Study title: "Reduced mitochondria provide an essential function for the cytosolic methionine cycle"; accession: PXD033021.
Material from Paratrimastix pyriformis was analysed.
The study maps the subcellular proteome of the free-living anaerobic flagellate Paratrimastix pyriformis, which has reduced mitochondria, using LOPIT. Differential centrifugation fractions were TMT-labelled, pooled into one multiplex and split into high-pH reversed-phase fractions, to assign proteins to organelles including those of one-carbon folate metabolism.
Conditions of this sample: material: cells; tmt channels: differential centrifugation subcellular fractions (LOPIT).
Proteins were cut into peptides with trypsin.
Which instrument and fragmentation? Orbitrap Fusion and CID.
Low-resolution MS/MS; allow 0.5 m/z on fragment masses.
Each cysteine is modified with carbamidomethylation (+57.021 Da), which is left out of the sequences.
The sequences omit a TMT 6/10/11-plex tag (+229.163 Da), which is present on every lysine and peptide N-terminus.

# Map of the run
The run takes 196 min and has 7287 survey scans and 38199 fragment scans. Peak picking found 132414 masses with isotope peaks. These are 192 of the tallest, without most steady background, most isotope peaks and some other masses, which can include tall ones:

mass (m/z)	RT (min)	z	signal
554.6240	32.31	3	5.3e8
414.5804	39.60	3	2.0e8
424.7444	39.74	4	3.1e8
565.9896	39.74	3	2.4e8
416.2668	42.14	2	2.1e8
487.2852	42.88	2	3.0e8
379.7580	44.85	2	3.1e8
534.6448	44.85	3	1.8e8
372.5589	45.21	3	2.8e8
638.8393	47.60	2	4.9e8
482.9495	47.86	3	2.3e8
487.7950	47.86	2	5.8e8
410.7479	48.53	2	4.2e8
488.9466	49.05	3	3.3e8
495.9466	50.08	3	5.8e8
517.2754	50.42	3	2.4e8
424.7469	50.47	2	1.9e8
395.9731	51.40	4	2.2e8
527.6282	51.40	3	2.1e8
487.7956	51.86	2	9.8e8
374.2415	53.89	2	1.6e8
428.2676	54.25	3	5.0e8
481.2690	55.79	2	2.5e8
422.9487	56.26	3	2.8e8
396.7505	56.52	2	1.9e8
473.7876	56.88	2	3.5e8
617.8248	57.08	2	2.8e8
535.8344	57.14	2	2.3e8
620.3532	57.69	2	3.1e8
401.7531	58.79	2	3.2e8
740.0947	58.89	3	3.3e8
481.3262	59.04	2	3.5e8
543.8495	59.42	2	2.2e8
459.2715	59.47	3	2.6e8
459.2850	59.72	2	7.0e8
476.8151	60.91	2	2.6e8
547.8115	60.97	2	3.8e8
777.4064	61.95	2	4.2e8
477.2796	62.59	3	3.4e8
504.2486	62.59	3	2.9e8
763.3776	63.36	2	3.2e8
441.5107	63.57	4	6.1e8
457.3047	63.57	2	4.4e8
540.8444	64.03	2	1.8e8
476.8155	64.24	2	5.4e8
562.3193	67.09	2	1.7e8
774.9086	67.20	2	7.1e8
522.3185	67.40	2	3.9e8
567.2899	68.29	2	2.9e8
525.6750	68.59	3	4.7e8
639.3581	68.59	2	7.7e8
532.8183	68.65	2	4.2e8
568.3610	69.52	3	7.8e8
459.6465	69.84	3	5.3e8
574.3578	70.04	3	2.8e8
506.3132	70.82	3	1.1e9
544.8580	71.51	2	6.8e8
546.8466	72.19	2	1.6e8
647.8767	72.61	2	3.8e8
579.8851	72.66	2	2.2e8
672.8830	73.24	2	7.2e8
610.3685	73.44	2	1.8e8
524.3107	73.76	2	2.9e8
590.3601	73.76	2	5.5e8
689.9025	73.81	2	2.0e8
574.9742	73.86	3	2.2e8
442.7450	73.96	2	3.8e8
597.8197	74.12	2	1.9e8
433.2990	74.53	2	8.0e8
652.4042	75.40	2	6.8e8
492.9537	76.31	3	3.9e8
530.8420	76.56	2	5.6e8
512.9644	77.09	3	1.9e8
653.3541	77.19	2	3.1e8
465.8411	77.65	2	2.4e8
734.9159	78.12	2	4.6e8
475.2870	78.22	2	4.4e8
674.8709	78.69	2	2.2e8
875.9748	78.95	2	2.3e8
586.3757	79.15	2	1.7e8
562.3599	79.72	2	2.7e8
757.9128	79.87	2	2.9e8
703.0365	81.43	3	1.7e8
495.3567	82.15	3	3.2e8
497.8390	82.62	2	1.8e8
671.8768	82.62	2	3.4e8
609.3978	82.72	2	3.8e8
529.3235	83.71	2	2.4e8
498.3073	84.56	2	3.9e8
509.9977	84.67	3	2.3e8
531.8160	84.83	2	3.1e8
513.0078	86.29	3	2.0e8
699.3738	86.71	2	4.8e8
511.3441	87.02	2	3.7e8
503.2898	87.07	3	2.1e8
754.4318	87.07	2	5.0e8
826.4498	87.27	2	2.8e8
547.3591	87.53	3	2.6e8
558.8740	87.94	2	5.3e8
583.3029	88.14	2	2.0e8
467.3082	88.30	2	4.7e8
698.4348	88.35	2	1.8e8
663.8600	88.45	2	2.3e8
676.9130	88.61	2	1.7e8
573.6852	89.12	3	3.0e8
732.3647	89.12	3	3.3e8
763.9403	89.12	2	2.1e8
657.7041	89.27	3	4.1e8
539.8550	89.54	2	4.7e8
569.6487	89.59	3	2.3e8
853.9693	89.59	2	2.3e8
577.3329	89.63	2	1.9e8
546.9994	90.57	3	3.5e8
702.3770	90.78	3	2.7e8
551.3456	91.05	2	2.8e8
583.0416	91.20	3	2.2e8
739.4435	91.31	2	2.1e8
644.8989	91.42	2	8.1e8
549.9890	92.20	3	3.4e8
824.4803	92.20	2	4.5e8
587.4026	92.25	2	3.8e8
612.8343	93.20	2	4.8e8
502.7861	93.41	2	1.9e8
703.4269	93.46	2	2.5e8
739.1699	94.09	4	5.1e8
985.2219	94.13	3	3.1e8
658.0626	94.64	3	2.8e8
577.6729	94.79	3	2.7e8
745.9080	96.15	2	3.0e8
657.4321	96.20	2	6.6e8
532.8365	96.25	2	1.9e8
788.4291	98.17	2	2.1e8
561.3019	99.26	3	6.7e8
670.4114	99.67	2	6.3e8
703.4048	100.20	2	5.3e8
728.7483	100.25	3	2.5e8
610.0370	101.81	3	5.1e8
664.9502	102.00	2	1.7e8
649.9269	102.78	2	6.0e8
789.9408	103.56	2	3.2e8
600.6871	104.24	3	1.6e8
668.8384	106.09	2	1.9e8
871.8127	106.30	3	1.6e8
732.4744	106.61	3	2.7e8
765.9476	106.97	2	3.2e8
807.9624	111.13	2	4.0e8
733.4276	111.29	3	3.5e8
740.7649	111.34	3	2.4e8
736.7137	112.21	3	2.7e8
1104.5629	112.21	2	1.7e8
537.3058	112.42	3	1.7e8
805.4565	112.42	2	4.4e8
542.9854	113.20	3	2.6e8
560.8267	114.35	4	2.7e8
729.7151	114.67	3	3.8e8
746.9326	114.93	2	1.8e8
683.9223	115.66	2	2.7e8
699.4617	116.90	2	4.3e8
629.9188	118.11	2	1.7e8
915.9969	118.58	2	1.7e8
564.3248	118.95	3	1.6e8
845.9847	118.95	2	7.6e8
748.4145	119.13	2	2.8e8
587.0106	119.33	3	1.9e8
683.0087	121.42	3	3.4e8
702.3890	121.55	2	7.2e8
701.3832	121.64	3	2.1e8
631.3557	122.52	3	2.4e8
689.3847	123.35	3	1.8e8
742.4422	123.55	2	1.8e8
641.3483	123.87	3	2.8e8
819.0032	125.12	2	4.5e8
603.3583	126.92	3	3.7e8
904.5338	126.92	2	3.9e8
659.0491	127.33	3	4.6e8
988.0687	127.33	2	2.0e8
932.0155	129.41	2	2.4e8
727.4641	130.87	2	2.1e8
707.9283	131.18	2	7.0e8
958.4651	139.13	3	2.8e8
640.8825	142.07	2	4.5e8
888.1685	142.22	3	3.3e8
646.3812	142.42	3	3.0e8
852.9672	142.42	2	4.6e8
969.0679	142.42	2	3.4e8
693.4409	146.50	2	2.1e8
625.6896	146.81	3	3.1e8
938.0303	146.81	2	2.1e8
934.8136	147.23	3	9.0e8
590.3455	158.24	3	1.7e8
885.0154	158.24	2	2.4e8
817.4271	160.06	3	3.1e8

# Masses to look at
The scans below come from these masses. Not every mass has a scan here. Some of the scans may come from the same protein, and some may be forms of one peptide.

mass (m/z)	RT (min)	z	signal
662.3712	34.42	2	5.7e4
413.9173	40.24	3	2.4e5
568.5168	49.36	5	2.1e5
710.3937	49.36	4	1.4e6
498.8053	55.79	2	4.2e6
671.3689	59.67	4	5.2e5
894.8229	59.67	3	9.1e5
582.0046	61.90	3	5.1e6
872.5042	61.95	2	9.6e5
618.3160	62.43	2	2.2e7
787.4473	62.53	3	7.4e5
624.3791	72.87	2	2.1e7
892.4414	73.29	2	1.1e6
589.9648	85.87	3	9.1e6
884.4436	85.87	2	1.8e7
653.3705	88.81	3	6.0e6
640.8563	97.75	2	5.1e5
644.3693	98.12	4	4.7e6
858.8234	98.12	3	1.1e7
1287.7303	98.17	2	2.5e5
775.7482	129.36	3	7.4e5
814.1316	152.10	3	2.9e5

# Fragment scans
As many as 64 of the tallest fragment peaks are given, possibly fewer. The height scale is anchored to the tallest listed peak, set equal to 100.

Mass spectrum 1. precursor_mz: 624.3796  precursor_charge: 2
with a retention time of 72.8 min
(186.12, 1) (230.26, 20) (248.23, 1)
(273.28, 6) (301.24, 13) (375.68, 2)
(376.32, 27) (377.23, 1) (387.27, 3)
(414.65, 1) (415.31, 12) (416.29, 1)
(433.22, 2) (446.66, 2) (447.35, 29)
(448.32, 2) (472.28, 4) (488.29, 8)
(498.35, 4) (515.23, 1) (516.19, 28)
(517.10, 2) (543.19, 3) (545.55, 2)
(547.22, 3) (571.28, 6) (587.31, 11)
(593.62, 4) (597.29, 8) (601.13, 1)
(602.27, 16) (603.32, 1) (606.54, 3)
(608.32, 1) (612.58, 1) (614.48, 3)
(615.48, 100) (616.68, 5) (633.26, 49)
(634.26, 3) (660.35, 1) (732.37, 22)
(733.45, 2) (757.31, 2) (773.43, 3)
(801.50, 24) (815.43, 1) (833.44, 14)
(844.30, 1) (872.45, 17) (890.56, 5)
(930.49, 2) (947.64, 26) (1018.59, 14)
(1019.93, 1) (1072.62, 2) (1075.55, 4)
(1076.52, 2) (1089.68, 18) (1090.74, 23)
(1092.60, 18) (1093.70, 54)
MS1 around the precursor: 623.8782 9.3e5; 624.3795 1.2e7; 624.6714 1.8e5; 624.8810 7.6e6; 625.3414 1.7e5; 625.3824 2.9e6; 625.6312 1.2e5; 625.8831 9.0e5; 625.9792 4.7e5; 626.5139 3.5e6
ID: ANTVWAK
Probability: 0.99
Peak identities: a1 273.28 | b1 301.24 | y1 376.32 | y1 13C 377.23 | a2 387.27 | b2 415.31 | b2 13C 416.29 | y2 447.35 | y2 13C 448.32 | a3 488.29 | b3-H2O 498.35 | b3 516.19 | b3 13C 517.10 | a4 587.31 | b4-H2O 597.29 | y3 633.26 | y3 13C 634.26 | y4 732.37 | y4 13C 733.45 | a5 773.43 | b5 801.50 | y5 833.44 | b6 872.45 | y6-NH3 930.49 | y6 947.64

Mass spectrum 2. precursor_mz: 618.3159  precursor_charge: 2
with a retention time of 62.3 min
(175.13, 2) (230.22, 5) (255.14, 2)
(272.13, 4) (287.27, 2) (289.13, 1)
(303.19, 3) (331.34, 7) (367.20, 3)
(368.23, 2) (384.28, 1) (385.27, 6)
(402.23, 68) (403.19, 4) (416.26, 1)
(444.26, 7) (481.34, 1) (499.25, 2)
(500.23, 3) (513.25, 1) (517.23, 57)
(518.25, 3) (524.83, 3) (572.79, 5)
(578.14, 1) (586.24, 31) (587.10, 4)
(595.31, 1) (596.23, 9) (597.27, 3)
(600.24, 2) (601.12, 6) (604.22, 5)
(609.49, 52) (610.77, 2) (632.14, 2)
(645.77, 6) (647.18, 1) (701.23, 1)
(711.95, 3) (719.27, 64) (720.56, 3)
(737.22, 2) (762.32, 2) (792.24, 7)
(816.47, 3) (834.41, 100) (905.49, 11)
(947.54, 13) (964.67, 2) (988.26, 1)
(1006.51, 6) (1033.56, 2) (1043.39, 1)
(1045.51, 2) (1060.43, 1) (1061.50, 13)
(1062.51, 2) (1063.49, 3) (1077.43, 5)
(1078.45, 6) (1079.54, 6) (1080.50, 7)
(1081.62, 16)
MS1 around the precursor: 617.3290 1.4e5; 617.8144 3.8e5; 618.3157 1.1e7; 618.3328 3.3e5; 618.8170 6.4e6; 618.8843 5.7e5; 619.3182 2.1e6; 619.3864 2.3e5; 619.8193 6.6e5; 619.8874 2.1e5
ID: TLCDDLNR
Probability: 0.99
Peak identities: y2-NH3 272.13 | a1 303.19 | b1 331.34 | y3-NH3 385.27 | y3 402.23 | y3 13C 403.19 | b2 444.26 | y4-NH3 500.23 | y4 517.23 | y4 13C 518.25 | b3-H2O 586.24 | b3-H2O 13C 587.10 | b3 604.22 | precursor-H2O^2 609.49 | y5 632.14 | b4 719.27 | y6 792.24 | b5-H2O 816.47 | b5 834.41 | y7 905.49 | b6 947.54 | b7 1061.50 | b7 13C 1062.51

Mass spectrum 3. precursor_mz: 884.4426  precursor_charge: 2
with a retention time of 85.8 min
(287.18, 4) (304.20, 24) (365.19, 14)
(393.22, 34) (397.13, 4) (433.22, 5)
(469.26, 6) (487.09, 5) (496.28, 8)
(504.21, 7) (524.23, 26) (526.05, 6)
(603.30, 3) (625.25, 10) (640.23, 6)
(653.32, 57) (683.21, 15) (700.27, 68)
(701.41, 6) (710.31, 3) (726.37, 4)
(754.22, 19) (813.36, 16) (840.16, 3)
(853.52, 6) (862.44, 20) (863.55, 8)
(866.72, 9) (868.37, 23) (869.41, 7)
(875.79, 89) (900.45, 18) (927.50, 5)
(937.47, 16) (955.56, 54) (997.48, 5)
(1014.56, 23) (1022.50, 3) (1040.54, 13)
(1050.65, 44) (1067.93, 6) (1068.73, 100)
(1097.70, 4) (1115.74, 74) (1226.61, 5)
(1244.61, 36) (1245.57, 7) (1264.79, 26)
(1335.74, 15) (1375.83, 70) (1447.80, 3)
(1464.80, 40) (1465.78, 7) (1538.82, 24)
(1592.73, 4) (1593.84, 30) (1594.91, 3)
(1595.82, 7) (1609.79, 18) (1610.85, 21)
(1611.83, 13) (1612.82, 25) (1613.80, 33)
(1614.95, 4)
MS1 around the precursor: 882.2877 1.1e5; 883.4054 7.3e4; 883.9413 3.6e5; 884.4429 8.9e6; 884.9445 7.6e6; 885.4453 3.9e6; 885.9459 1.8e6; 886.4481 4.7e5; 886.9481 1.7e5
ID: YMETNSLPVAEER
Probability: 0.99
Peak identities: y2-NH3 287.18 | y2 304.20 | a1 365.19 | b1 393.22 | y3 433.22 | a2 496.28 | y4 504.21 | b2 524.23 | y5 603.30 | a3 625.25 | b3 653.32 | y6 700.27 | y6 13C 701.41 | a4 726.37 | b4 754.22 | y7 813.36 | b5 868.37 | b5 13C 869.41 | precursor-H2O^2 875.79 | y8 900.45 | a6 927.50 | b6-H2O 937.47 | b6 955.56 | y9-NH3 997.48 | y9 1014.56 | a7 1040.54 | b7-H2O 1050.65 | b7 1068.73 | y10-H2O 1097.70 | y10 1115.74 | y11-H2O 1226.61 | y11 1244.61 | y11 13C 1245.57 | b9 1264.79 | b10 1335.74 | y12 1375.83 | b11-NH3 1447.80 | b11 1464.80 | b11 13C 1465.78 | b12 1593.84 | b12 13C 1594.91

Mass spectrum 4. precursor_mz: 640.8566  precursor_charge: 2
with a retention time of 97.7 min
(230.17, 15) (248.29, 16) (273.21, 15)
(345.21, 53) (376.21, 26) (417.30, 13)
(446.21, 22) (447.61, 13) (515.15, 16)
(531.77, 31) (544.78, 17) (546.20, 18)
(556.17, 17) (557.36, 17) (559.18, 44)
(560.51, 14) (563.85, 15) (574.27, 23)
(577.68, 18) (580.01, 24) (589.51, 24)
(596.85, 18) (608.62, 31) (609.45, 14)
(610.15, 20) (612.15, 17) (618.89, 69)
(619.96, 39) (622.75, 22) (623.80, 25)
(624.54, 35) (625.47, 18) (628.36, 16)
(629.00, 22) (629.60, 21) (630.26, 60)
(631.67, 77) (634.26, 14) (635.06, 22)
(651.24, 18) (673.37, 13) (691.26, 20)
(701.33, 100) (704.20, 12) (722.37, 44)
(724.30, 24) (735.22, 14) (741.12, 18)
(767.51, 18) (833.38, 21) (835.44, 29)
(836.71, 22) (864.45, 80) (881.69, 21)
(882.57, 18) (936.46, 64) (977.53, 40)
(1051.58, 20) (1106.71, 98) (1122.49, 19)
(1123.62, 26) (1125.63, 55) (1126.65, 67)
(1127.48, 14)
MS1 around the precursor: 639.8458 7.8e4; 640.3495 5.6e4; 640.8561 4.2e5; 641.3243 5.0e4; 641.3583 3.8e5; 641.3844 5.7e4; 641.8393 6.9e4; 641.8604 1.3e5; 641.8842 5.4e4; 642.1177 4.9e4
ID: DTLAAYLER
Probability: 0.99
Peak identities: b1 345.21 | y3 417.30 | b2 446.21 | b3 559.18 | b4 630.26 | precursor-H2O^2 631.67 | y5-NH3 634.26 | y5 651.24 | a5 673.37 | b5 701.33 | y6 722.37 | y7 835.44 | b6 864.45 | y8 936.46 | b7 977.53 | b8 1106.71

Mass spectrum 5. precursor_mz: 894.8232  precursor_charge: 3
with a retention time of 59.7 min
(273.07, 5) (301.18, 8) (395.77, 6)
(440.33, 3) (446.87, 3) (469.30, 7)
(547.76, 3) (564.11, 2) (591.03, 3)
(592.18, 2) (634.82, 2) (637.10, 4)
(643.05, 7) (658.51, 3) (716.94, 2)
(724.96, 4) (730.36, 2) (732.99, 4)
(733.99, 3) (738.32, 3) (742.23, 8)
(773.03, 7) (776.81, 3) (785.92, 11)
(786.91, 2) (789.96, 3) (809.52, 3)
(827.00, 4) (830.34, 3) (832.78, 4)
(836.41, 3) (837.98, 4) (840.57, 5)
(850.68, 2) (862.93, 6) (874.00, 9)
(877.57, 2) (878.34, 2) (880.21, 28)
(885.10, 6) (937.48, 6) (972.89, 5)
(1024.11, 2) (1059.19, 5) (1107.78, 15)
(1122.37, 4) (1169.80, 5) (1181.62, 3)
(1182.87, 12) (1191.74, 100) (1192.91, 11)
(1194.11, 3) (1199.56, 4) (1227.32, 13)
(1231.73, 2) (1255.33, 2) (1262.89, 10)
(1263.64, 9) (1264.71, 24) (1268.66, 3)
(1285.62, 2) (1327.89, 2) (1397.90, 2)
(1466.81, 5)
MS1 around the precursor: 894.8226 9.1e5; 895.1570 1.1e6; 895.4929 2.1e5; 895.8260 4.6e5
ID: APAPATATTTSPTPAAQQPPRPAPR
Probability: 0.99
Peak identities: b1 301.18 | y4 440.33 | b3 469.30 | b6 738.32 | y15^2 785.92 | b7 809.52 | y16^2 836.41 | b17-H2O^2 874.00 | y18^2 937.48 | y21^2 1059.19 | y22^2 1107.78 | b21^2 1122.37 | b11-H2O 1181.62 | y24-H2O^2 1182.87 | y24^2 1191.74 | b11 1199.56 | y12 1285.62 | b13 1397.90

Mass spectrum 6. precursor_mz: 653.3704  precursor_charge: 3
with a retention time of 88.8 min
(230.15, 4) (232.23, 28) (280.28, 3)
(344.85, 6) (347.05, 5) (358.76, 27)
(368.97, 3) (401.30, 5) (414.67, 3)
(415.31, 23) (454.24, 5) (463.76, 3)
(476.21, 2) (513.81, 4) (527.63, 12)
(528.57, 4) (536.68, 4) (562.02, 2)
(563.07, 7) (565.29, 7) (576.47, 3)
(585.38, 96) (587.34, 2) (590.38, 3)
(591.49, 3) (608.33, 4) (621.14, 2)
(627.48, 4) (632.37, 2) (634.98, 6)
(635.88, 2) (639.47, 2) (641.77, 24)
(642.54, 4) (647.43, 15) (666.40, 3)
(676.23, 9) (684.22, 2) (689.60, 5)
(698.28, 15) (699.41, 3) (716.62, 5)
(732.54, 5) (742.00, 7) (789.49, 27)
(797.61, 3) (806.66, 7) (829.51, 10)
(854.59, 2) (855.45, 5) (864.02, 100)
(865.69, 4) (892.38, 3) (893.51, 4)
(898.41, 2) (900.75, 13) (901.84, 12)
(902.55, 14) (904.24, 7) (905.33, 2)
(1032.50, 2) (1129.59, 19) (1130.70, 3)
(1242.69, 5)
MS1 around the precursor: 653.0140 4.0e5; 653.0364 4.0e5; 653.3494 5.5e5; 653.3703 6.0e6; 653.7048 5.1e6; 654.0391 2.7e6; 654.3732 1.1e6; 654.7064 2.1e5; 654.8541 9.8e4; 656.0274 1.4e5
ID: KELPQDLLSEDGR
Probability: 0.99
Peak identities: y2 232.23 | y3 347.05 | b2^2 358.76 | b3^2 415.31 | y4 476.21 | b5^2 527.63 | y5 563.07 | y10^2 565.29 | b6^2 585.38 | b1 587.34 | b7^2 641.77 | precursor-H2O^3 647.43 | y6 676.23 | b8^2 or b2-H2O 698.28 | b2 716.62 | b9^2 742.00 | y7 789.49 | b10^2 806.66 | b3 829.51 | b11^2 864.02 | y9 1032.50 | y10 1129.59 | y10 13C 1130.70 | y11 1242.69

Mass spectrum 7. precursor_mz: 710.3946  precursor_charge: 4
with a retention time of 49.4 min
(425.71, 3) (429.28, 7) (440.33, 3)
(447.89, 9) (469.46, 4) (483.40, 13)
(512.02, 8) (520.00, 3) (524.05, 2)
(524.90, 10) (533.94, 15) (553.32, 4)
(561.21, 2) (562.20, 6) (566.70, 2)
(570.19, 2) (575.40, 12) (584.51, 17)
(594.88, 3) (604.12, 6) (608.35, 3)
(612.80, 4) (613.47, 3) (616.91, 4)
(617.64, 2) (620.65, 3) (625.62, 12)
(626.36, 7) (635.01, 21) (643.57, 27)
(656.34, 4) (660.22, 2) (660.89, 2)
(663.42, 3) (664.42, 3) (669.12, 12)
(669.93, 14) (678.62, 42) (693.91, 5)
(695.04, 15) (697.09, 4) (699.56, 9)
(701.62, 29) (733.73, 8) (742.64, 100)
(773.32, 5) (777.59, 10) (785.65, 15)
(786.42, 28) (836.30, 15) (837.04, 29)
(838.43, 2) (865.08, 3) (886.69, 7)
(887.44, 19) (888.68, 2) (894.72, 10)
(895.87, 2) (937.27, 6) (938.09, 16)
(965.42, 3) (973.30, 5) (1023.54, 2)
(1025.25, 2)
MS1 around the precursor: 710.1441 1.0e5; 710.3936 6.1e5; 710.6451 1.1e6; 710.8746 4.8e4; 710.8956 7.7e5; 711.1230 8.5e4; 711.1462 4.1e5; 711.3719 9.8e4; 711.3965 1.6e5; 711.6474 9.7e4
ID: RAPAPATATTTSPTPAAQQPPRPAPR
Probability: 0.99
Peak identities: a2 429.28 | b7^2 447.89 | b8^2 483.40 | b9^2 533.94 | b10^2 584.51 | y18^3 or b4 625.62 | b11^2 635.01 | b12^2 678.62 | y13^2 693.91 | y14^2 742.64 | b14^2 777.59 | y15^2 786.42 | y16^2 836.30 | y17^2 887.44 | b7 894.72 | b7 13C 895.87 | y20^2 1023.54

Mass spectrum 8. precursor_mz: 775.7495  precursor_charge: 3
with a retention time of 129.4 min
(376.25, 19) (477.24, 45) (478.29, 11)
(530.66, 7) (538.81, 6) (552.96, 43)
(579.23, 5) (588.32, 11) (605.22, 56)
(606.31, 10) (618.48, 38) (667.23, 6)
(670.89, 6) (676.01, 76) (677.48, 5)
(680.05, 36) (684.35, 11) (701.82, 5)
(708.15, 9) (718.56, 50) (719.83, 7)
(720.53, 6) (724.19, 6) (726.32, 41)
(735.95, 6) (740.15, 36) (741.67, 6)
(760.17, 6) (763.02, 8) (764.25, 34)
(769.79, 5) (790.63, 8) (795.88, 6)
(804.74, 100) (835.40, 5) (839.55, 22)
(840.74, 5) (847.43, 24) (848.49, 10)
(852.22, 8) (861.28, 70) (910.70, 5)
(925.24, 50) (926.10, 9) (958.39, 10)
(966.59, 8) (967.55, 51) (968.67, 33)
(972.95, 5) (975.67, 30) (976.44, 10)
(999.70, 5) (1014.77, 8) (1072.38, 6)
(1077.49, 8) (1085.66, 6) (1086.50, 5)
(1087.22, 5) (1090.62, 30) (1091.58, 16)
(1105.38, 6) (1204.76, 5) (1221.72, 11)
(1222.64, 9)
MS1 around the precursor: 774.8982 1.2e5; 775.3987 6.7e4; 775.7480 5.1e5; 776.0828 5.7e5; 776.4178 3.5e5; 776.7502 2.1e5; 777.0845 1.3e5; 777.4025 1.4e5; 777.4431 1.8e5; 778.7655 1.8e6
ID: VYSFLQHMDQELQTK
Probability: 0.99
Peak identities: y1 376.25 | y2 477.24 | y2 13C 478.29 | b7^2 552.96 | b3 579.23 | y3-NH3 588.32 | y3 605.22 | y3 13C 606.31 | b8^2 618.48 | y9-H2O^2 670.89 | b9^2 676.01 | y9^2 680.05 | y4 718.56 | b4 726.32 | b10^2 740.15 | b11^2 804.74 | b5 839.55 | b5 13C 840.74 | y5 847.43 | y5 13C 848.49 | b12-H2O^2 852.22 | b12^2 861.28 | b13^2 925.24 | b14-H2O^2 966.59 | b6 967.55 | b6 13C 968.67 | y6 or b14^2 975.67 | y7 1090.62 | y7 13C 1091.58 | y8 1221.72 | y8 13C 1222.64

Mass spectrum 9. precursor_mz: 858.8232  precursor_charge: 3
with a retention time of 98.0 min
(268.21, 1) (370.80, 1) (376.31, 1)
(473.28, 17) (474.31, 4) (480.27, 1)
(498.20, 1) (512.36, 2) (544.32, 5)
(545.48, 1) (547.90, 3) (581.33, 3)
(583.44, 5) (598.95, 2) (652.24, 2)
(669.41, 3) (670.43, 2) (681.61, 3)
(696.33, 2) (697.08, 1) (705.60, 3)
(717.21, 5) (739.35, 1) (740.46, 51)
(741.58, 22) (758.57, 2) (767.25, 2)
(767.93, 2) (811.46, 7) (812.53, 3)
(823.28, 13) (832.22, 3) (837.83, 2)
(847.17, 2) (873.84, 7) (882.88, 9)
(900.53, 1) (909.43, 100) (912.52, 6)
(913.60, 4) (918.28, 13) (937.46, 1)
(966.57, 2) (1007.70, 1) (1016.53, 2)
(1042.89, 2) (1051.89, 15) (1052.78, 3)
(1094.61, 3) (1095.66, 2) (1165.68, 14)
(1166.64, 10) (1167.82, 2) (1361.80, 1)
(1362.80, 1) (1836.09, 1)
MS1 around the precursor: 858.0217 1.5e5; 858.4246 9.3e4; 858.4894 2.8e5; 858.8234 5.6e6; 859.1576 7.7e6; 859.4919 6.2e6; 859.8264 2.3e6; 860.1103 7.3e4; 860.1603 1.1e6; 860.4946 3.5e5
ID: APVATPAEGAAPVATETAPVAPK
Probability: 0.99
Peak identities: y2 473.28 | y2 13C 474.31 | y3 544.32 | y3 13C 545.48 | b10^2 547.90 | b11^2 583.44 | b5 669.41 | b5 13C 670.43 | b13^2 681.61 | y12^2 705.60 | b14^2 717.21 | y5 740.46 | y5 13C 741.58 | b15-H2O^2 758.57 | y6 811.46 | y6 13C 812.53 | b16-H2O^2 or b16-NH3^2 823.28 | b16^2 832.22 | b17^2 882.88 | b18-H2O^2 909.43 | y7 912.52 | y7 13C 913.60 | b18^2 918.28 | b20^2 1016.53 | b21^2 1051.89 | b10 1094.61 | b10 13C 1095.66 | b11 1165.68 | b11 13C 1166.64 | b13 1361.80 | b13 13C 1362.80

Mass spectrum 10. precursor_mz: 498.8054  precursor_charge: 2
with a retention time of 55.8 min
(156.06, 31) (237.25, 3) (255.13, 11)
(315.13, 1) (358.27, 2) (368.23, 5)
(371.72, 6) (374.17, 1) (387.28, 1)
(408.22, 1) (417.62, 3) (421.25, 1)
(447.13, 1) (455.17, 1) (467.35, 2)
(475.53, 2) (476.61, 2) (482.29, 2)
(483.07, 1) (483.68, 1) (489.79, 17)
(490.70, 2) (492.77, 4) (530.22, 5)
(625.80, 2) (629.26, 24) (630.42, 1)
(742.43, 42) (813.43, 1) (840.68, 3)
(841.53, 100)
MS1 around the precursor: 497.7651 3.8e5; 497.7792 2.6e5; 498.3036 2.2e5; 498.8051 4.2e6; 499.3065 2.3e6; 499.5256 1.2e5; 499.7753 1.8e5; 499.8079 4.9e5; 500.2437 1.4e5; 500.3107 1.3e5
ID: QTAVLVH
Probability: 0.99
Peak identities: y1 156.06 | y2-H2O 237.25 | y2 255.13 | b1 358.27 | y3 368.23 | precursor-H2O^2 489.79 | b3 530.22 | b4 629.26 | b4 13C 630.42 | b5 742.43 | b6 841.53

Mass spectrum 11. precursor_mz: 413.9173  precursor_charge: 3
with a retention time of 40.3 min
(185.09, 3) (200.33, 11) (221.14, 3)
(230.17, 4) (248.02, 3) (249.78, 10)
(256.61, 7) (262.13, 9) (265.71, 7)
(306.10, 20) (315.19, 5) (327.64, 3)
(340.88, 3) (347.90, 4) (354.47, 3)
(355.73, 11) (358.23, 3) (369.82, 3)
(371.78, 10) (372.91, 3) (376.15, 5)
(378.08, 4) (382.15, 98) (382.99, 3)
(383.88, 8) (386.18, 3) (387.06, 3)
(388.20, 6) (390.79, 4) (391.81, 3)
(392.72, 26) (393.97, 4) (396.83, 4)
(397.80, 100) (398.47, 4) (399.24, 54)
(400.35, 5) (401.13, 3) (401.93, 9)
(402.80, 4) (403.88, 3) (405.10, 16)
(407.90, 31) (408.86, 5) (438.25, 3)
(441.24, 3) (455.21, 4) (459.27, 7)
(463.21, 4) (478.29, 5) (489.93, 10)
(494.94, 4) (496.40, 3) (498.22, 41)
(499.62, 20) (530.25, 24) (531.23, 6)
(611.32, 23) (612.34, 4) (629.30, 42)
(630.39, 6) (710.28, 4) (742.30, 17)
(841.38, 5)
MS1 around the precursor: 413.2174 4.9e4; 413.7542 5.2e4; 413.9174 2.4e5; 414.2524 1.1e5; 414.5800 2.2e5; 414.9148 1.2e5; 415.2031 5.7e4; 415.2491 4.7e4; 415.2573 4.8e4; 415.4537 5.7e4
Relative to scan 10, this peptide measures about 243.13 Da heavier. Recurring here: scan 10's b1, b3, b4 and b5. Shifted by that mass: scan 10's y1 to 399.24 (y3 here), y2 to 498.22 (y4 here), y3 to 611.32 (y5 here).
ID: QTAVLVHSR
Probability: 0.99
Peak identities: y3^2 200.33 | y4^2 249.78 | y2 262.13 | y5^2 or b4-H2O^2 306.10 | b4^2 315.19 | y6^2 355.73 | b1 358.23 | b5^2 371.78 | y3-NH3 or y7-H2O^2 382.15 | y3 399.24 | y3 13C 400.35 | precursor-H2O^3 407.90 | b2-H2O 441.24 | b2 459.27 | b7^2 489.93 | y4 498.22 | b3 530.25 | b3 13C 531.23 | y5 611.32 | b4 629.30 | b4 13C 630.39 | b5 742.30

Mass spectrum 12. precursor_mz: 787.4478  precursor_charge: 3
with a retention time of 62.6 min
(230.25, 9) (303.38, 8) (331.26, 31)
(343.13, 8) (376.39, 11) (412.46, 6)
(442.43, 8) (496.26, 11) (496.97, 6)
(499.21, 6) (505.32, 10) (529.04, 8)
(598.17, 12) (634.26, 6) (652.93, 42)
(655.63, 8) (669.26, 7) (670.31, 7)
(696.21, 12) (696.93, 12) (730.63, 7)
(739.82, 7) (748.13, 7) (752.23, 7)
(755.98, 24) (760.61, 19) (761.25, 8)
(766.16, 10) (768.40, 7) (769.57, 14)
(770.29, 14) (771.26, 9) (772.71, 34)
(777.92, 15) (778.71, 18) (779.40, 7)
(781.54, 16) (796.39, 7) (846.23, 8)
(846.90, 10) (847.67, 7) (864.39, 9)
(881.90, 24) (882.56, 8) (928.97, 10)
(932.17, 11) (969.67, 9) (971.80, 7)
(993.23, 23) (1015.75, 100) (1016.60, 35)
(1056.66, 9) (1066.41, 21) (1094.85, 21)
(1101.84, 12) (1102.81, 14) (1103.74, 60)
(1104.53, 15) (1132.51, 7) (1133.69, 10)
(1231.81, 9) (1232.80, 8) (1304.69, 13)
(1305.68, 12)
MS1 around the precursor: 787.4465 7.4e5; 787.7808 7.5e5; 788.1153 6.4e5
ID: TPAVATAGASPSQ[+0.9840]KEEK
Probability: 0.95
Peak identities: b1 331.26 | y1 376.39 | y4^2 496.26 | b3 499.21 | y2 505.32 | b10^2 529.04 | b4 598.17 | y3 634.26 | y7^2 652.93 | b5 669.26 | y8^2 696.21 | y10^2 760.61 | b6 770.29 | b6 13C 771.26 | precursor-H2O^3 781.54 | y11^2 796.39 | y12^2 846.90 | b14^2 864.39 | y13^2 881.90 | b15^2 928.97 | b16^2 993.23 | y16^2 1015.75 | b10 1056.66 | y7 1304.69 | y7 13C 1305.68

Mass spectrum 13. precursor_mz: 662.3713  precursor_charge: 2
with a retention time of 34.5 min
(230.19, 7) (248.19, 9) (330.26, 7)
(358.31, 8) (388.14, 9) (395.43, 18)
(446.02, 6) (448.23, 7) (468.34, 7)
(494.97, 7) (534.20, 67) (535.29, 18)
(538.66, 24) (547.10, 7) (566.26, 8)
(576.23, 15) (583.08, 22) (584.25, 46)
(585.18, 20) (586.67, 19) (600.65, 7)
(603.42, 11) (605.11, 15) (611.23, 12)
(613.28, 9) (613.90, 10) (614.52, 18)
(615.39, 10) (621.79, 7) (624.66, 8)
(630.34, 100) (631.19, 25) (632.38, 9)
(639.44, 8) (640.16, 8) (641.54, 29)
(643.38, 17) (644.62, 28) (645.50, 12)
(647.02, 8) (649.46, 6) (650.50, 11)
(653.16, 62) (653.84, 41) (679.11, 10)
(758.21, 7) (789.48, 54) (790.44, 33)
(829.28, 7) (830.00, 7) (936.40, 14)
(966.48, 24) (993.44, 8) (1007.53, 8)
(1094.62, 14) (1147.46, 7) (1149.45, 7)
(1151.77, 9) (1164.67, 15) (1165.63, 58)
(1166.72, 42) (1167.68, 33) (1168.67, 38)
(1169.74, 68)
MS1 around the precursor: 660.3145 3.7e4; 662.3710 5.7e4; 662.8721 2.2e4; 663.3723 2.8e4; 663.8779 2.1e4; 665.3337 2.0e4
ID: QHALQEVNR
Probability: 0.95
Peak identities: a1 330.26 | b1 358.31 | y3 388.14 | b3 566.26 | precursor-H2O^2 653.16 | b5-H2O 789.48 | b5-H2O 13C 790.44 | y7 829.28 | b6 936.40 | y8 966.48 | b8 1149.45

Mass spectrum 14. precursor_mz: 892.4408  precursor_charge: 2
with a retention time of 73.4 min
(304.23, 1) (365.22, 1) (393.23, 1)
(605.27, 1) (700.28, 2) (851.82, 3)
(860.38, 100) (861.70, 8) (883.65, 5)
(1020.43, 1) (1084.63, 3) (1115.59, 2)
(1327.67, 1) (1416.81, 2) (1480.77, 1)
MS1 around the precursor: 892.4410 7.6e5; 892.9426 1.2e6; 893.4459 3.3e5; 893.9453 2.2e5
Compared with scan 3, the neutral mass is about 16.00 Da heavier. Shared peaks include that scan's b1, y2, y6 and y10. Shifted by that mass: that scan's b7 to 1084.63, b11 to 1480.77.
ID: YM[+15.9949]ETNSLPVAEER
Probability: 0.90
Peak identities: y2 304.23 | a1 365.22 | b1 393.23 | y6 700.28 | precursor-H2O^2 883.65 | b7 1084.63 | y10 1115.59 | b11 1480.77

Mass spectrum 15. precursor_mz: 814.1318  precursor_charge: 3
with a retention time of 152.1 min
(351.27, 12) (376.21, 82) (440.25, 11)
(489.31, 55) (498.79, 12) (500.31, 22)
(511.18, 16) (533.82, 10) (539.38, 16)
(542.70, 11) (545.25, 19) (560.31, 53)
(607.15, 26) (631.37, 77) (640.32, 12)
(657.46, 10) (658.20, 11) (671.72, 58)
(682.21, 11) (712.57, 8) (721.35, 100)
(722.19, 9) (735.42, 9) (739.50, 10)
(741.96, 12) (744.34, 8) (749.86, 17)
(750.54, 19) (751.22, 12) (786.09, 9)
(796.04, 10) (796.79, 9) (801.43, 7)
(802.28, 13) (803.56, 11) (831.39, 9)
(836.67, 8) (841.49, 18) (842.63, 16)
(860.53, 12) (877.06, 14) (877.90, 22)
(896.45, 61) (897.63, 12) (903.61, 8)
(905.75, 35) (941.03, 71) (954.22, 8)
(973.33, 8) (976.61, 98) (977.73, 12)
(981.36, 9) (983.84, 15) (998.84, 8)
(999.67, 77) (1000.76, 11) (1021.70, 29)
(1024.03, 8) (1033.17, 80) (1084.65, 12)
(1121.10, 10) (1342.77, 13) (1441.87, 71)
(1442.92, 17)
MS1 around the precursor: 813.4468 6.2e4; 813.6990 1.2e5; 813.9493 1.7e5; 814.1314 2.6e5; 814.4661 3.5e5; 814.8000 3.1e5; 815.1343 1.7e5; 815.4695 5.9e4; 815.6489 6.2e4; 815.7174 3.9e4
ID: SLDPPMTLEEVPASIAALK
Probability: 0.99
Peak identities: y1 376.21 | y2 489.31 | y8^2 500.31 | b3 545.25 | y3 560.31 | b9^2 607.15 | y4 631.37 | b10^2 671.72 | b11^2 or b5-H2O 721.35 | y12^2 735.42 | b5 739.50 | y5 744.34 | y13^2 786.09 | y6 831.39 | b15-H2O^2 896.45 | b15^2 905.75 | b16^2 941.03 | b17^2 976.61 | y8 999.67 | y8 13C 1000.76 | b18-H2O^2 1024.03 | b18^2 1033.17 | b8 1084.65

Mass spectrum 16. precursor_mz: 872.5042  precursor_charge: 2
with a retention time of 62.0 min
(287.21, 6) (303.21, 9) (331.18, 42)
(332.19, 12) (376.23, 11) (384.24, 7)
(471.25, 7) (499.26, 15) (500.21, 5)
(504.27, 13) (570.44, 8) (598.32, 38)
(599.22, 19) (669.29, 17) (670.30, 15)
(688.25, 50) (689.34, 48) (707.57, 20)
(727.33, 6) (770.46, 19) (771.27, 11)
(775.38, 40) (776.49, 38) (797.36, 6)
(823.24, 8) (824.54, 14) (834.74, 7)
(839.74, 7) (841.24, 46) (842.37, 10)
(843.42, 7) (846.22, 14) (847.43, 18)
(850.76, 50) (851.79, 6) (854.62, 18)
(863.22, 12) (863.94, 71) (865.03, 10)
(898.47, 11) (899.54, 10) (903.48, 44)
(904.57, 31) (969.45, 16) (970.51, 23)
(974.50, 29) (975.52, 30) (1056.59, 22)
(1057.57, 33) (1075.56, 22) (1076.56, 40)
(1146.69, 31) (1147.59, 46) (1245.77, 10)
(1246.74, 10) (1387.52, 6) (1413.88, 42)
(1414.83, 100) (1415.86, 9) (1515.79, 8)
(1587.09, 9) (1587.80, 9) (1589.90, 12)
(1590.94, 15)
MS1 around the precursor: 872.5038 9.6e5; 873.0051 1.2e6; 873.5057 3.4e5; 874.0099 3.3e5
Compared with scan 12, this peptide measures about 616.33 Da lighter. Shared peaks include that scan's b1, b3, b4, b5, b6, b10 and y1. Shifted by that mass, divided by the ion's charge: that scan's y7 to 688.25 (y4 here), y16^2 to 707.57 (y13^2 here).
ID: TPAVATAGASPSQK
Probability: 0.99
Peak identities: a1 303.21 | b1 331.18 | y1 376.23 | a3 471.25 | b3 499.26 | b3 13C 500.21 | y2 504.27 | a4 570.44 | b4 598.32 | b4 13C 599.22 | b5 669.29 | y4 688.25 | y13^2 707.57 | b6 770.46 | b6 13C 771.27 | y5 775.38 | precursor-H2O^2 863.94 | b8 898.47 | y7 903.48 | y7 13C 904.57 | b9 969.45 | y8 974.50 | b10 1056.59 | y9 1075.56 | y10 1146.69 | y11 1245.77 | y13 1413.88

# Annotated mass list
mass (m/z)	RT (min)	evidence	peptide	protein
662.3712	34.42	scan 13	QHALQEVNR	Cytosolic iron-sulfur protein assembly protein CIAO1 homolog (A0ABQ8USK4)
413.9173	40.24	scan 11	QTAVLVHSR	Cytosolic iron-sulfur protein assembly protein CIAO1 homolog (A0ABQ8USK4)
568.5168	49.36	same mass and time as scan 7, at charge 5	RAPAPATATTTSPTPAAQQPPRPAPR	Cytosolic iron-sulfur protein assembly protein CIAO1 homolog (A0ABQ8USK4)
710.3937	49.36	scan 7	RAPAPATATTTSPTPAAQQPPRPAPR	Cytosolic iron-sulfur protein assembly protein CIAO1 homolog (A0ABQ8USK4)
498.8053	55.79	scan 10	QTAVLVH	Cytosolic iron-sulfur protein assembly protein CIAO1 homolog (A0ABQ8USK4)
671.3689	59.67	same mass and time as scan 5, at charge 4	APAPATATTTSPTPAAQQPPRPAPR	Cytosolic iron-sulfur protein assembly protein CIAO1 homolog (A0ABQ8USK4)
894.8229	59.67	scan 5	APAPATATTTSPTPAAQQPPRPAPR	Cytosolic iron-sulfur protein assembly protein CIAO1 homolog (A0ABQ8USK4)
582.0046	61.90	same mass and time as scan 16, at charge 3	TPAVATAGASPSQK	Cytosolic iron-sulfur protein assembly protein CIAO1 homolog (A0ABQ8USK4)
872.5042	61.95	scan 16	TPAVATAGASPSQK	Cytosolic iron-sulfur protein assembly protein CIAO1 homolog (A0ABQ8USK4)
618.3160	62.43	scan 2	TLCDDLNR	Cytosolic iron-sulfur protein assembly protein CIAO1 homolog (A0ABQ8USK4)
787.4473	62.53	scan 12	TPAVATAGASPSQ[+0.9840]KEEK	Cytosolic iron-sulfur protein assembly protein CIAO1 homolog (A0ABQ8USK4)
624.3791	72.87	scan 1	ANTVWAK	Cytosolic iron-sulfur protein assembly protein CIAO1 homolog (A0ABQ8USK4)
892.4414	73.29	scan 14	YM[+15.9949]ETNSLPVAEER	Cytosolic iron-sulfur protein assembly protein CIAO1 homolog (A0ABQ8USK4)
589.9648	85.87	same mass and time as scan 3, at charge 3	YMETNSLPVAEER	Cytosolic iron-sulfur protein assembly protein CIAO1 homolog (A0ABQ8USK4)
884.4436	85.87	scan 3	YMETNSLPVAEER	Cytosolic iron-sulfur protein assembly protein CIAO1 homolog (A0ABQ8USK4)
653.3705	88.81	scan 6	KELPQDLLSEDGR	Cytosolic iron-sulfur protein assembly protein CIAO1 homolog (A0ABQ8USK4)
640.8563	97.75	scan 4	DTLAAYLER	Cytosolic iron-sulfur protein assembly protein CIAO1 homolog (A0ABQ8USK4)
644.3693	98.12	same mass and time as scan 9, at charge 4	APVATPAEGAAPVATETAPVAPK	Cytosolic iron-sulfur protein assembly protein CIAO1 homolog (A0ABQ8USK4)
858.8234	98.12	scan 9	APVATPAEGAAPVATETAPVAPK	Cytosolic iron-sulfur protein assembly protein CIAO1 homolog (A0ABQ8USK4)
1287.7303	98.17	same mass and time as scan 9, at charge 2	APVATPAEGAAPVATETAPVAPK	Cytosolic iron-sulfur protein assembly protein CIAO1 homolog (A0ABQ8USK4)
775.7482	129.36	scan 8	VYSFLQHMDQELQTK	Cytosolic iron-sulfur protein assembly protein CIAO1 homolog (A0ABQ8USK4)
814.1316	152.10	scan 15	SLDPPMTLEEVPASIAALK	Cytosolic iron-sulfur protein assembly protein CIAO1 homolog (A0ABQ8USK4)

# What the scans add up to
- Scans 1, 2, 3, 4, 5, 6, 7, 8, 9, 10, 11, 12, 13, 14, 15 and 16: 15 peptides of Cytosolic iron-sulfur protein assembly protein CIAO1 homolog (PAPYR_1294, A0ABQ8USK4). These scans cover residues 377-393, 463-486, 536-548, 640-647, 720-728, 748-760, 794-802, 812-830, 854-879 and 896-925 of its 948 residues.